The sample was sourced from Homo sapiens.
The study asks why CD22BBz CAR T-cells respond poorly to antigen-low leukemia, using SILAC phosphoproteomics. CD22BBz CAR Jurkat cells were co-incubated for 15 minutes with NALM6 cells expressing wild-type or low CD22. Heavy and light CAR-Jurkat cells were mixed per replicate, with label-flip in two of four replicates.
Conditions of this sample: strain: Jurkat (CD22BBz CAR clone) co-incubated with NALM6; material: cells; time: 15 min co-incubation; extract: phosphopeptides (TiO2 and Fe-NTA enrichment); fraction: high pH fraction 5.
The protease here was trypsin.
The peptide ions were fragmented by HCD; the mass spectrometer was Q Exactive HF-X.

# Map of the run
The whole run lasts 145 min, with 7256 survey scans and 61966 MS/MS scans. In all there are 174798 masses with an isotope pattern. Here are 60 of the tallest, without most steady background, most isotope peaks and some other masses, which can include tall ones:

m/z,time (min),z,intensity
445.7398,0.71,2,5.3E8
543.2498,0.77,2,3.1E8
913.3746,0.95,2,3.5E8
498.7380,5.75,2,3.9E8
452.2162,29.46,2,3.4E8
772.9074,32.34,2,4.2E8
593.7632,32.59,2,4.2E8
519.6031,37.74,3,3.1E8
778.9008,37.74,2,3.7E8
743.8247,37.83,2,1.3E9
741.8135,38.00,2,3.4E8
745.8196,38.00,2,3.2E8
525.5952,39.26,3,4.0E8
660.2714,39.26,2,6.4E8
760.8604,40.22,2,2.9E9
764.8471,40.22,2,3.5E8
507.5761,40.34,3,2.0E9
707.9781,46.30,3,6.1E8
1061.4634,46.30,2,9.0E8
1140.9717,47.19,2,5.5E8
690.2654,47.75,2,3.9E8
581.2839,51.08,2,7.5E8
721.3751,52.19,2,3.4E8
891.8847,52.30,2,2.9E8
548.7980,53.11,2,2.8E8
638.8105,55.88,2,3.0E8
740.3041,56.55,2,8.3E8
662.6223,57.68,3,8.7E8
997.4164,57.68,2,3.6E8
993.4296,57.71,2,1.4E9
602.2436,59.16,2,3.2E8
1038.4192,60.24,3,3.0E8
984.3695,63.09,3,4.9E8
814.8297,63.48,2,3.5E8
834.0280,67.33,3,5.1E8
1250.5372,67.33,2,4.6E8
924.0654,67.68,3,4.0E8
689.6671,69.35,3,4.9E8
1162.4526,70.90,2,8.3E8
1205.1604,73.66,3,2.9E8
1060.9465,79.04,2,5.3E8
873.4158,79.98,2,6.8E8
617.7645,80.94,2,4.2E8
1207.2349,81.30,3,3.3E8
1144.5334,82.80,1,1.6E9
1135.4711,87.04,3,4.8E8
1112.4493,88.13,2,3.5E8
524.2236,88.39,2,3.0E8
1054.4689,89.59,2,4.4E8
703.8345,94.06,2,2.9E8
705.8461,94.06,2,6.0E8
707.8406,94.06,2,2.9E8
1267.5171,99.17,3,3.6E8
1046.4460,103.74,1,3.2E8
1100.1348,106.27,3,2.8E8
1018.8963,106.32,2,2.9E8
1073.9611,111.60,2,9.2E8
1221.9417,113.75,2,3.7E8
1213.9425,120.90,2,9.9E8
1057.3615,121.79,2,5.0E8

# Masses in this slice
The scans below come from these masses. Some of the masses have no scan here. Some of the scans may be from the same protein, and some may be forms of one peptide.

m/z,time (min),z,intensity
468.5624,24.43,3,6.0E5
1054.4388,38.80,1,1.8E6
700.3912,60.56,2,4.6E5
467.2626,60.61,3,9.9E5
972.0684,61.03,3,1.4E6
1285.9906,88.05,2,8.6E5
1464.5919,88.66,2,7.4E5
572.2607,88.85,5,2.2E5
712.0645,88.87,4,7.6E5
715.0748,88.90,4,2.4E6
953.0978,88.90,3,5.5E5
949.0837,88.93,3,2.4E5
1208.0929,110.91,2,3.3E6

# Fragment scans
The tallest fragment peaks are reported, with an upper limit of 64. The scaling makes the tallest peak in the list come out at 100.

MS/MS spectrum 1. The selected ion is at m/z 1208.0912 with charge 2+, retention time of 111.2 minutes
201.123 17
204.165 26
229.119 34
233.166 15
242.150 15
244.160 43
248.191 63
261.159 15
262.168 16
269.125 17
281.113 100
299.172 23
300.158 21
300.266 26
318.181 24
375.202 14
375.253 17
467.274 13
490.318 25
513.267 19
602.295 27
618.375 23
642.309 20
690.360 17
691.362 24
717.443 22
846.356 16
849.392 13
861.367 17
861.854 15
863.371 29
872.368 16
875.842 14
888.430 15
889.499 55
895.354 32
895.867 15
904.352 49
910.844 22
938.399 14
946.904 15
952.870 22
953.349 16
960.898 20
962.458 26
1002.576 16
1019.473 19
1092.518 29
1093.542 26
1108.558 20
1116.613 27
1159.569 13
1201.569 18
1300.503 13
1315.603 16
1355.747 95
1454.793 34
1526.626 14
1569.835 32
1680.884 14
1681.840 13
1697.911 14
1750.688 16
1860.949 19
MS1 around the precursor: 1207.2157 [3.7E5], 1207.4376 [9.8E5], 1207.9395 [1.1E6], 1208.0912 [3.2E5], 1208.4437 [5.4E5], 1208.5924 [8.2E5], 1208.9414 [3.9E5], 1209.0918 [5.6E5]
Assigned peaks: 248.191 (y2), 490.318 (y4), 618.375 (y5), 717.443 (y6), 889.499 (y8), 1002.576 (y9), 1116.613 (y10), 299.172 (b3), 962.458 (b9), 1019.473 (b10), 1355.747 (y13-H3PO4), 1569.835 (y15-H3PO4), 1697.911 (y16-H3PO4), 1860.949 (y17-H3PO4), 602.295 (b6-H2O), 846.356 (b8-NH3), 375.253 (internal-LEK[Label:2H(4)])
Call: GLQGTYQDVGS[Phospho]LNIGDVQLEK[Label:2H(4)]P [very high, 99%]

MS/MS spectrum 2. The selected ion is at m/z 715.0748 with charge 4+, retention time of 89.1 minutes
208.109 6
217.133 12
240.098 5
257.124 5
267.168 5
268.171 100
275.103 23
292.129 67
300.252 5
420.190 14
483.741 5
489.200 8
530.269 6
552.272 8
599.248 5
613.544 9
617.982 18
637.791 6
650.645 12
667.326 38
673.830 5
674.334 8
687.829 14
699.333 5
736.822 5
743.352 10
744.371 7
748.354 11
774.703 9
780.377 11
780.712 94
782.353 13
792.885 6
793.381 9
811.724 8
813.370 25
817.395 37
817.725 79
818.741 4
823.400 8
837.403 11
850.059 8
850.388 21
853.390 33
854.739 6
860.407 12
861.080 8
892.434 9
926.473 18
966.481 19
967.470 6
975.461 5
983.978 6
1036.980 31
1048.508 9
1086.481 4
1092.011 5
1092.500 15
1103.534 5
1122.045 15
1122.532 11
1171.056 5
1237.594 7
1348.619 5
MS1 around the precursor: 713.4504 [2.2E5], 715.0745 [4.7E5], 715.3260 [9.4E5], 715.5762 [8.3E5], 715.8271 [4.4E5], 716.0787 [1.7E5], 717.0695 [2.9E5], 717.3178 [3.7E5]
Assigned peaks: 268.171 (y2), 530.269 (y4), 667.326 (y5), 782.353 (y6), 853.390 (y7), 966.481 (y8), 483.741 (y8^2), 1103.534 (y9), 552.272 (y9^2), 975.461 (y15^2), 650.645 (y15^3), 292.129 (b2), 420.190 (b3), 813.370 (b12^2), 257.124 (y4-NH3^2), 926.473 (y15-H3PO4^2), 983.978 (y16-H3PO4^2), 1048.508 (y17-H3PO4^2), 1122.045 (y18-H3PO4^2), 275.103 (b2-NH3), 489.200 (internal-PFED)
Call: YQQPFEDFR[Label:13C(6)]IS[Phospho]QEHLADHFDSR[Label:13C(6)] [very high, 99%]

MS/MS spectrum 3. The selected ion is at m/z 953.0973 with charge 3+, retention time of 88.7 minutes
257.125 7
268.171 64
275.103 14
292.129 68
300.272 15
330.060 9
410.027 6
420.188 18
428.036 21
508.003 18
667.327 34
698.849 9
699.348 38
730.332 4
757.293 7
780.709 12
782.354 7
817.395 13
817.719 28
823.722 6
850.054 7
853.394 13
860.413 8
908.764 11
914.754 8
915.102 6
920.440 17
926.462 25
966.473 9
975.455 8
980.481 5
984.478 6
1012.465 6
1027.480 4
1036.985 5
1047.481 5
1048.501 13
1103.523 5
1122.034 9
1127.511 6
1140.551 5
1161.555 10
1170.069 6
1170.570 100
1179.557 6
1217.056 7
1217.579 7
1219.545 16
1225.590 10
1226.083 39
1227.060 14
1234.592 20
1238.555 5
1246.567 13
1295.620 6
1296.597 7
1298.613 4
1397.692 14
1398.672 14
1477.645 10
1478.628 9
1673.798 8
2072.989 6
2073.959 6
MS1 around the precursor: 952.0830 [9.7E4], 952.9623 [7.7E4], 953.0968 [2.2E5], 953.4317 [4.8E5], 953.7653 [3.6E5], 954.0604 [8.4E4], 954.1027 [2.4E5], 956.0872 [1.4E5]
The same neutral mass as scan 2, at another charge and at about the same time. Recurring here: scan 2's b3, y2, y5, y6, y7, y8, y9 and y15^2.
Assigned peaks: 268.171 (y2), 667.327 (y5), 782.354 (y6), 853.394 (y7), 966.473 (y8), 1103.523 (y9), 975.455 (y15^2), 1219.545 (y19^2), 292.129 (b2), 420.188 (b3), 1217.579 (b9), 257.125 (y4-NH3^2), 926.462 (y15-H3PO4^2), 1048.501 (y17-H3PO4^2), 1122.034 (y18-H3PO4^2), 1170.570 (y19-H3PO4^2), 1234.592 (y20-H3PO4^2), 1298.613 (y21-H3PO4^2), 275.103 (b2-NH3), 1246.567 (b20-H3PO4^2), 920.440 (parent-H3PO4^3)
Call: YQQPFEDFR[Label:13C(6)]IS[Phospho]QEHLADHFDSR[Label:13C(6)] [very high, 99%]

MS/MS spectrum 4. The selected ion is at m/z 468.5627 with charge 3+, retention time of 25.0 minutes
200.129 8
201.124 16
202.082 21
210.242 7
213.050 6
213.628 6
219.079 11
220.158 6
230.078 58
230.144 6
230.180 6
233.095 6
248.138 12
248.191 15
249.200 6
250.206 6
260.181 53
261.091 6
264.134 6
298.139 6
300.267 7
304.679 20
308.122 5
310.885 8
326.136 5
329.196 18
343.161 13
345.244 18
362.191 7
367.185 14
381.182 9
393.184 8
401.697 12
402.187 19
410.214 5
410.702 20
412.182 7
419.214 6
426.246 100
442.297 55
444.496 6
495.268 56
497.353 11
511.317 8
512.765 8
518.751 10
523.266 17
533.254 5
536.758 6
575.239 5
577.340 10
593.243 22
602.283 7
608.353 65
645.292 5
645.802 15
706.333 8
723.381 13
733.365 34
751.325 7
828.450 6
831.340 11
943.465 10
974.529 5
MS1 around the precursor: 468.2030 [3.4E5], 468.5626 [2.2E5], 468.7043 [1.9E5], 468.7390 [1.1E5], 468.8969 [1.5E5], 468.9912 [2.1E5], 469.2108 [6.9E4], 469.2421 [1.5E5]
Assigned peaks: 248.191 (y2), 345.244 (y3), 442.297 (y4), 828.450 (y7), 943.465 (y8), 536.758 (y9^2), 602.283 (y10^2), 645.802 (y11^2), 201.124 (b2), 230.180 (y2-H2O), 511.317 (y5-H3PO4), 974.529 (y9-H3PO4)
Call: LSMEDSK[Label:2H(4)]S[Phospho]PPPK[Label:2H(4)] [high, 90%] or LSMEDS[Phospho]K[Label:2H(4)]SPPPK[Label:2H(4)] [very low, 10%]
The peaks do not settle the modification site.

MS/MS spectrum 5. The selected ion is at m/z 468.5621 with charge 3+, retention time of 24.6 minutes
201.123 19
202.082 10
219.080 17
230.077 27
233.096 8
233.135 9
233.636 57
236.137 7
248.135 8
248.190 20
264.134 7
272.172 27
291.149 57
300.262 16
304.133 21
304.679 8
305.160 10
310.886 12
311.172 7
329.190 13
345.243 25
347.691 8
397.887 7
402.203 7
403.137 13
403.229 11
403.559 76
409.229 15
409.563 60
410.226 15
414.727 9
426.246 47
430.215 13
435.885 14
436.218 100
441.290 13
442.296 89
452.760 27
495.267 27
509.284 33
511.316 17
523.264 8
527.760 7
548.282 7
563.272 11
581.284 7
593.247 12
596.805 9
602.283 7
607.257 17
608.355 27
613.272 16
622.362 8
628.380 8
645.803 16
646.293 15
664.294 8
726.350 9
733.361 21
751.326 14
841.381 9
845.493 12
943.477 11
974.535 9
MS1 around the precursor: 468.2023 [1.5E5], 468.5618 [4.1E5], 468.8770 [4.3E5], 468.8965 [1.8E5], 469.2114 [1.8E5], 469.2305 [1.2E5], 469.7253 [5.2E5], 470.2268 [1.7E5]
The same precursor as scan 4 and at about the same time. The peaks in common include that scan's b2, y2, y3, y4, y8, y10^2 and y11^2.
Assigned peaks: 248.190 (y2), 345.243 (y3), 442.296 (y4), 414.727 (y7^2), 943.477 (y8), 602.283 (y10^2), 645.803 (y11^2), 201.123 (b2), 511.316 (y5-H3PO4), 845.493 (y8-H3PO4), 974.535 (y9-H3PO4), 527.760 (y9-H2O^2), 596.805 (y11-H3PO4^2)
Call: LSMEDSK[Label:2H(4)]S[Phospho]PPPK[Label:2H(4)] [high, 90%] or LSMEDS[Phospho]K[Label:2H(4)]SPPPK[Label:2H(4)] [very low, 10%]
The peaks do not settle the modification site.

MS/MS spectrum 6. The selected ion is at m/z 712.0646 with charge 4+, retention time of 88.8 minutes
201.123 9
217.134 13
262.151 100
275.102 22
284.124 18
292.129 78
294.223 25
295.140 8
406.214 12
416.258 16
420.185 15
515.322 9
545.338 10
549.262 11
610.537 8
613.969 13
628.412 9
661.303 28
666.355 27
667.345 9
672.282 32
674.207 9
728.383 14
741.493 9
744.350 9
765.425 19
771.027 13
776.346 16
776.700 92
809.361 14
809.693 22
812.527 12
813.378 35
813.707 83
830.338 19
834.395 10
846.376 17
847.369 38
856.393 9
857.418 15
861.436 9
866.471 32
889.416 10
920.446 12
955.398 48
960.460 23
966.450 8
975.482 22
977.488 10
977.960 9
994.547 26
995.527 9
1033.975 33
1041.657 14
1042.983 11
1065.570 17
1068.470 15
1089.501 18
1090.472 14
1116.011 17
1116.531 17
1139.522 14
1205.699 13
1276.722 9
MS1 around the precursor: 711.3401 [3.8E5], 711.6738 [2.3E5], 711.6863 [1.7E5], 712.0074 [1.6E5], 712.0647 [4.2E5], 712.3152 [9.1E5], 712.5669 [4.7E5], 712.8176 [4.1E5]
Assigned peaks: 262.151 (y2), 661.303 (y5), 776.346 (y6), 847.369 (y7), 960.460 (y8), 549.262 (y9^2), 809.361 (y19^3), 292.129 (b2), 420.185 (b3), 830.338 (y7-NH3), 920.446 (y15-H3PO4^2), 977.960 (y16-H3PO4^2), 1116.011 (y18-H3PO4^2), 275.102 (b2-NH3), 809.693 (y19^3+i)
Call: YQQPFEDFRIS[Phospho]QEHLADHFDSR [very high, 99%]

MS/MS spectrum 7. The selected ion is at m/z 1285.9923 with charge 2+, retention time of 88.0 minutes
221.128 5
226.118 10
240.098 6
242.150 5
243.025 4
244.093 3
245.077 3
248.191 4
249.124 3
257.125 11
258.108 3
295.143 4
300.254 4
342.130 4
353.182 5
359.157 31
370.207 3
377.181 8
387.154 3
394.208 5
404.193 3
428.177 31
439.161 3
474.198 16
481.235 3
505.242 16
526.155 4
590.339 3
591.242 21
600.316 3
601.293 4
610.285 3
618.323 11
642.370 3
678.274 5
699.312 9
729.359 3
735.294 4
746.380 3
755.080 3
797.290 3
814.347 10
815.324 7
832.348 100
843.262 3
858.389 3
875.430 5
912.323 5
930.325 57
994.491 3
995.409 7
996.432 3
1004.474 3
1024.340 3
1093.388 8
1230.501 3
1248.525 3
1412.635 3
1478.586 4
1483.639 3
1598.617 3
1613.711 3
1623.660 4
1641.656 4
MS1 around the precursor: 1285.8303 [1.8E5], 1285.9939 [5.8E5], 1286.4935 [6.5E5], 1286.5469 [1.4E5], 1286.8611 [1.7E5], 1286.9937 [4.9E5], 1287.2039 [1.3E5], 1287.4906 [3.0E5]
Assigned peaks: 359.157 (y3), 526.155 (y4), 930.325 (y8), 1093.388 (y9), 249.124 (b2), 377.181 (b3), 505.242 (b4), 618.323 (b5), 746.380 (b6), 875.430 (b7), 1004.474 (b8), 1248.525 (b10), 1478.586 (b12), 1641.656 (b13), 244.093 (y2-H2O), 245.077 (y2-NH3), 342.130 (y3-NH3), 428.177 (y4-H3PO4), 591.242 (y5-H3PO4), 678.274 (y6-H3PO4), 735.294 (y7-H3PO4), 832.348 (y8-H3PO4), 912.323 (y8-H2O), 995.409 (y9-H3PO4), 600.316 (b5-H2O), 601.293 (b5-NH3), 729.359 (b6-NH3), 858.389 (b7-NH3), 1623.660 (b13-H2O), 221.128 (a2), 226.118 (internal-PQ), 240.098 (internal-QE-H2O), 242.150 (internal-QI), 257.125 (internal-QQ), 258.108 (internal-QE), 370.207 (internal-QQI), 387.154 (internal-QEE), 404.193 (internal-FQQ)
Call: TFQQIQEEEDDDYPGSYS[Phospho]PQD [very high, 99%]

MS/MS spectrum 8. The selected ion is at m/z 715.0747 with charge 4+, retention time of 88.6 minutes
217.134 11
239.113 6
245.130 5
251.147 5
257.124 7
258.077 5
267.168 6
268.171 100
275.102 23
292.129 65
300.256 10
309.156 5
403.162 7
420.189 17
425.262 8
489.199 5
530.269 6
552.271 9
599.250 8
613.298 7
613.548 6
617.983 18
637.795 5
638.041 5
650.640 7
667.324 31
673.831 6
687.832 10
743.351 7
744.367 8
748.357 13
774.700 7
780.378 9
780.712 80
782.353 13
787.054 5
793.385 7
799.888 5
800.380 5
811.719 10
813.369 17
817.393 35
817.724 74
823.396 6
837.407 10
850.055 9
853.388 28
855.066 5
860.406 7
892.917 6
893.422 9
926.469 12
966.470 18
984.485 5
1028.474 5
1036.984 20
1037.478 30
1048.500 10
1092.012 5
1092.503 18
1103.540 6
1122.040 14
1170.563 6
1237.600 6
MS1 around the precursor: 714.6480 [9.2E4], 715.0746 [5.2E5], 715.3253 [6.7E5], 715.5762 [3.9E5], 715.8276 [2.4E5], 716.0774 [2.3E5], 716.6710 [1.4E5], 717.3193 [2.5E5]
The same neutral mass as scan 3, in a different charge state and at about the same time. Shared peaks include that scan's b2, b3, y2, y5, y6, y7, y8 and y9.
Assigned peaks: 268.171 (y2), 530.269 (y4), 667.324 (y5), 782.353 (y6), 853.388 (y7), 966.470 (y8), 1103.540 (y9), 552.271 (y9^2), 650.640 (y15^3), 292.129 (b2), 420.189 (b3), 813.369 (b12^2), 251.147 (y2-NH3), 257.124 (y4-NH3^2), 892.917 (y14-H2O^2), 893.422 (y14-NH3^2), 926.469 (y15-H3PO4^2), 1048.500 (y17-H3PO4^2), 1122.040 (y18-H3PO4^2), 1170.563 (y19-H3PO4^2), 275.102 (b2-NH3), 403.162 (b3-NH3), 217.134 (internal-PF-CO), 245.130 (internal-PF), 489.199 (internal-PFED)
Call: YQQPFEDFR[Label:13C(6)]IS[Phospho]QEHLADHFDSR[Label:13C(6)] [very high, 99%]

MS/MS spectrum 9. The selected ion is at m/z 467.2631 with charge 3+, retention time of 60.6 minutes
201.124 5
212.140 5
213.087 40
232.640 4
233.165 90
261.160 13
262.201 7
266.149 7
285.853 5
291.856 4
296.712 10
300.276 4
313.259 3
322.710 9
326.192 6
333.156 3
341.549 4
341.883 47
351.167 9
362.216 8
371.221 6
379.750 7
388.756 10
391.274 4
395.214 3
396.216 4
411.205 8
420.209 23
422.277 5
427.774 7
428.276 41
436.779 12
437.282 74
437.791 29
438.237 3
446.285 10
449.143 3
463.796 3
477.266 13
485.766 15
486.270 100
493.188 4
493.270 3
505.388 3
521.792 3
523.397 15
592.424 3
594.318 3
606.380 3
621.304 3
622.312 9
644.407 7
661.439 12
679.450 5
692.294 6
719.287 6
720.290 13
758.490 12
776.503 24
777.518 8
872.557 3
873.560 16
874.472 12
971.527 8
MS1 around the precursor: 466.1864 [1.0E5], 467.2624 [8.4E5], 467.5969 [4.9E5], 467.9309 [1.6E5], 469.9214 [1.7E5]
Assigned peaks: 313.259 (y2), 523.397 (y4), 262.201 (y4^2), 874.472 (y7), 971.527 (y8), 486.270 (y8^2), 521.792 (y9^2), 261.160 (b2), 505.388 (y4-H2O), 592.424 (y5-H3PO4), 296.712 (y5-H3PO4^2), 679.450 (y6-H3PO4), 776.503 (y7-H3PO4), 388.756 (y7-H3PO4^2), 873.560 (y8-H3PO4), 437.282 (y8-H3PO4^2), 477.266 (y8-H2O^2), 233.165 (a2), 266.149 (internal-PAP), 449.143 (internal-PPSS[Phospho])
Call: FIPAPPSS[Phospho]PLR[Label:13C(6)]K[Label:2H(4)] [high, 95%]

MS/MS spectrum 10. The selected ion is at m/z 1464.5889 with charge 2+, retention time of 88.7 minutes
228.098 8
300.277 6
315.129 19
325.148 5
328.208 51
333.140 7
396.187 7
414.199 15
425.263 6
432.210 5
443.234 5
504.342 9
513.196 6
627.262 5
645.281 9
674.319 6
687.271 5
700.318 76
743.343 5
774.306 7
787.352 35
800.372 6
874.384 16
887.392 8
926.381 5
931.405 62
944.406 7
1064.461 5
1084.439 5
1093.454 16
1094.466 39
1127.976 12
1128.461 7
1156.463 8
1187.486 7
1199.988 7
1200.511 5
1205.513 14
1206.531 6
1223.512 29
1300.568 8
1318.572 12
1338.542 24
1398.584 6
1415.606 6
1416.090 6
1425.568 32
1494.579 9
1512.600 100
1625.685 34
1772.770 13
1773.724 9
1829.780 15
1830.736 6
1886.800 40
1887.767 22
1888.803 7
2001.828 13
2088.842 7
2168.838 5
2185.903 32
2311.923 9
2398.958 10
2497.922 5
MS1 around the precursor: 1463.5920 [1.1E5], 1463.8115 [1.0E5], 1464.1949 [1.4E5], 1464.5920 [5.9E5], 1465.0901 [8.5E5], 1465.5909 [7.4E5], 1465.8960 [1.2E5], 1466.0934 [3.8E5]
Assigned peaks: 328.208 (y2), 443.234 (y3), 700.318 (y5), 787.352 (y6), 874.384 (y7), 931.405 (y8), 1094.466 (y9), 1223.512 (y10), 1338.542 (y11), 1425.568 (y12), 1512.600 (y13), 1625.685 (y14), 1772.770 (y15), 1829.780 (y16), 1886.800 (y17), 2001.828 (y18), 2088.842 (y19), 2185.903 (y20), 1093.454 (y20^2), 333.140 (b4), 432.210 (b5), 1494.579 (y13-H2O), 1127.976 (y21-H3PO4^2), 1199.988 (y23-H3PO4^2), 228.098 (b3-H2O), 315.129 (b4-H2O), 414.199 (b5-H2O), 645.281 (b8-H3PO4), 944.406 (b11-H3PO4), 1205.513 (b14-H3PO4), 1415.606 (parent-H3PO4^2)
Call: SSASVSGS[Phospho]PSDGGFISSDEYGSSPC[Carbamidomethyl]DFR[Label:13C(6)] [high, 95%] or SSASVS[Phospho]GSPSDGGFISSDEYGSSPC[Carbamidomethyl]DFR[Label:13C(6)] [very low, 5%]
The peaks do not settle the modification site.

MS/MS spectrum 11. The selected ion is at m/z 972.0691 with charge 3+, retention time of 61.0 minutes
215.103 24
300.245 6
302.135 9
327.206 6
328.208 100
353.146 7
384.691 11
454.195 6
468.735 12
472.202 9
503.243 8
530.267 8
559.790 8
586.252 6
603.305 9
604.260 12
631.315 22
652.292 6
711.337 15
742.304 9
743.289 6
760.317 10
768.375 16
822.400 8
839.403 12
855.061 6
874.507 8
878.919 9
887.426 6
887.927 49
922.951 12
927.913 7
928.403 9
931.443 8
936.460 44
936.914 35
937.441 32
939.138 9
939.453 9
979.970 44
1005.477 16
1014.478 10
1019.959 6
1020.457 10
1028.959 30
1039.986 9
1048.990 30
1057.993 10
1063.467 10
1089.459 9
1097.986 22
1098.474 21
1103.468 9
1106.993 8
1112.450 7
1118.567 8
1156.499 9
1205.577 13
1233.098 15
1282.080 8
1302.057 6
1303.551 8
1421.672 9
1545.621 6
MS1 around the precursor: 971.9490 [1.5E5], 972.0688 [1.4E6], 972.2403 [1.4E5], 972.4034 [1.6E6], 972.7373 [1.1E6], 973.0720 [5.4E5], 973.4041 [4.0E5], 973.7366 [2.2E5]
Assigned peaks: 328.208 (y2), 530.267 (y4), 631.315 (y5), 768.375 (y6), 384.691 (y6^2), 839.403 (y7), 936.460 (y8), 468.735 (y8^2), 1103.468 (y9), 652.292 (y11^2), 936.914 (y16^2), 1028.959 (y18^2), 1112.450 (y19^2), 215.103 (b2), 302.135 (b3), 604.260 (b6), 1005.477 (y9-H3PO4), 503.243 (y9-H3PO4^2), 1118.567 (y10-H3PO4), 559.790 (y10-H3PO4^2), 603.305 (y11-H3PO4^2), 1421.672 (y13-H3PO4), 711.337 (y13-H3PO4^2), 887.927 (y16-H3PO4^2), 927.913 (y16-H2O^2), 928.403 (y16-NH3^2), 931.443 (y17-H3PO4^2), 979.970 (y18-H3PO4^2), 1019.959 (y18-H2O^2), 1063.467 (y19-H3PO4^2), 1106.993 (y20-H3PO4^2), 472.202 (b5-H2O), 586.252 (b6-H2O), 1020.457 (y18-H2O^2+i)
Call: VDSSTNSS[Phospho]PSPQQSESLS[Phospho]PAHTSDFR[Label:13C(6)] [very high, 98%]

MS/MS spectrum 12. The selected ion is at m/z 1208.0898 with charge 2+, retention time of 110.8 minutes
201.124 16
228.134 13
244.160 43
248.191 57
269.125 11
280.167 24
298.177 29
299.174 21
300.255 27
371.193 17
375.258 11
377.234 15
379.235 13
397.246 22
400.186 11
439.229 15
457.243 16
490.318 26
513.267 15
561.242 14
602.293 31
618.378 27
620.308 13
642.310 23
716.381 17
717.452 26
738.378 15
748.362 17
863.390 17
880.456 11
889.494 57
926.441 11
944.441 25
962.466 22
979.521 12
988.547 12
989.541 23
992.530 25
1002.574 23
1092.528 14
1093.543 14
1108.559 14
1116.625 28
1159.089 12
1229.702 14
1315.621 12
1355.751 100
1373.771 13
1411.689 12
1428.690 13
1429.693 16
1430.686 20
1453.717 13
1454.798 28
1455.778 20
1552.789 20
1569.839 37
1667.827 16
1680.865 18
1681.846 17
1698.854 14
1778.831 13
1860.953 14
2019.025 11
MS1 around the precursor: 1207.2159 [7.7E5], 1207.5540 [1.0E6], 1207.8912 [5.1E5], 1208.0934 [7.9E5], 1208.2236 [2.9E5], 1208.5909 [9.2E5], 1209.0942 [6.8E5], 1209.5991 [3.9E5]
Same precursor as scan 1 and at about the same time. Recurring here: scan 1's b9, y2, y4, y5, y6, y8, y9 and y10.
Assigned peaks: 248.191 (y2), 377.234 (y3), 490.318 (y4), 618.378 (y5), 717.452 (y6), 889.494 (y8), 1002.574 (y9), 1116.625 (y10), 1229.702 (y11), 1453.717 (y13), 1552.789 (y14), 1667.827 (y15), 299.174 (b3), 457.243 (b5), 620.308 (b6), 748.362 (b7), 863.390 (b8), 962.466 (b9), 1355.751 (y13-H3PO4), 1454.798 (y14-H3PO4), 1569.839 (y15-H3PO4), 1778.831 (y16-NH3), 1860.953 (y17-H3PO4), 2019.025 (y19-H3PO4), 439.229 (b5-H2O), 602.293 (b6-H2O), 944.441 (b9-H2O), 1315.621 (b13-H3PO4), 1428.690 (b14-H3PO4), 1159.089 (parent-H3PO4^2), 228.134 (internal-LN), 371.193 (internal-QLE), 375.258 (internal-LEK[Label:2H(4)]), 400.186 (internal-QDVG), 1429.693 (b14-H3PO4+i), 1430.686 (b14-H3PO4+2i)
Call: GLQGTYQDVGS[Phospho]LNIGDVQLEK[Label:2H(4)]P [very high, 99%]

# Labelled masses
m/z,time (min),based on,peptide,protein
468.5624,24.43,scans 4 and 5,LSMEDSK[Label:2H(4)]S[Phospho]PPPK[Label:2H(4)] (site uncertain),RPRD1B
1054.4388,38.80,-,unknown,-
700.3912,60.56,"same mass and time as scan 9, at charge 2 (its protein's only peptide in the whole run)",FIPAPPSS[Phospho]PLR[Label:13C(6)]K[Label:2H(4)],CNOT10 (rests on one peptide)
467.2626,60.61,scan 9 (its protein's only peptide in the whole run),FIPAPPSS[Phospho]PLR[Label:13C(6)]K[Label:2H(4)],CNOT10 (rests on one peptide)
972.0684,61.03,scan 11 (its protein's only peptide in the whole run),VDSSTNSS[Phospho]PSPQQSESLS[Phospho]PAHTSDFR[Label:13C(6)],BCL7B (rests on one peptide)
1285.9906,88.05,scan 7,TFQQIQEEEDDDYPGSYS[Phospho]PQD,RPRD1B
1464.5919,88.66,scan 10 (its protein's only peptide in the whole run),SSASVSGS[Phospho]PSDGGFISSDEYGSSPC[Carbamidomethyl]DFR[Label:13C(6)] (site uncertain),IRS1 (rests on one peptide)
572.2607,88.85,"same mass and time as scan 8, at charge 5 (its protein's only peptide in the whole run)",YQQPFEDFR[Label:13C(6)]IS[Phospho]QEHLADHFDSR[Label:13C(6)],PLCG1 (rests on one peptide)
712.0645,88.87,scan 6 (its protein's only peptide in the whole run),YQQPFEDFRIS[Phospho]QEHLADHFDSR,PLCG1 (rests on one peptide)
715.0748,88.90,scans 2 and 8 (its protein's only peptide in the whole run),YQQPFEDFR[Label:13C(6)]IS[Phospho]QEHLADHFDSR[Label:13C(6)],PLCG1 (rests on one peptide)
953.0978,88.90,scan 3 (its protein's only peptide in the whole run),YQQPFEDFR[Label:13C(6)]IS[Phospho]QEHLADHFDSR[Label:13C(6)],PLCG1 (rests on one peptide)
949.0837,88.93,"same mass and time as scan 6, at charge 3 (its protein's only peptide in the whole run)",YQQPFEDFRIS[Phospho]QEHLADHFDSR,PLCG1 (rests on one peptide)
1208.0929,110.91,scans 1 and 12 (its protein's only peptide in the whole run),GLQGTYQDVGS[Phospho]LNIGDVQLEK[Label:2H(4)]P,CD79A (rests on one peptide)

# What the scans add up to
- Scans 4, 5 and 7: 2 peptides of Regulation of nuclear pre-mRNA domain-containing protein 1B (RPRD1B, Q9NQG5). These scans cover residues 127-138 and 149-169 of its 326 residues.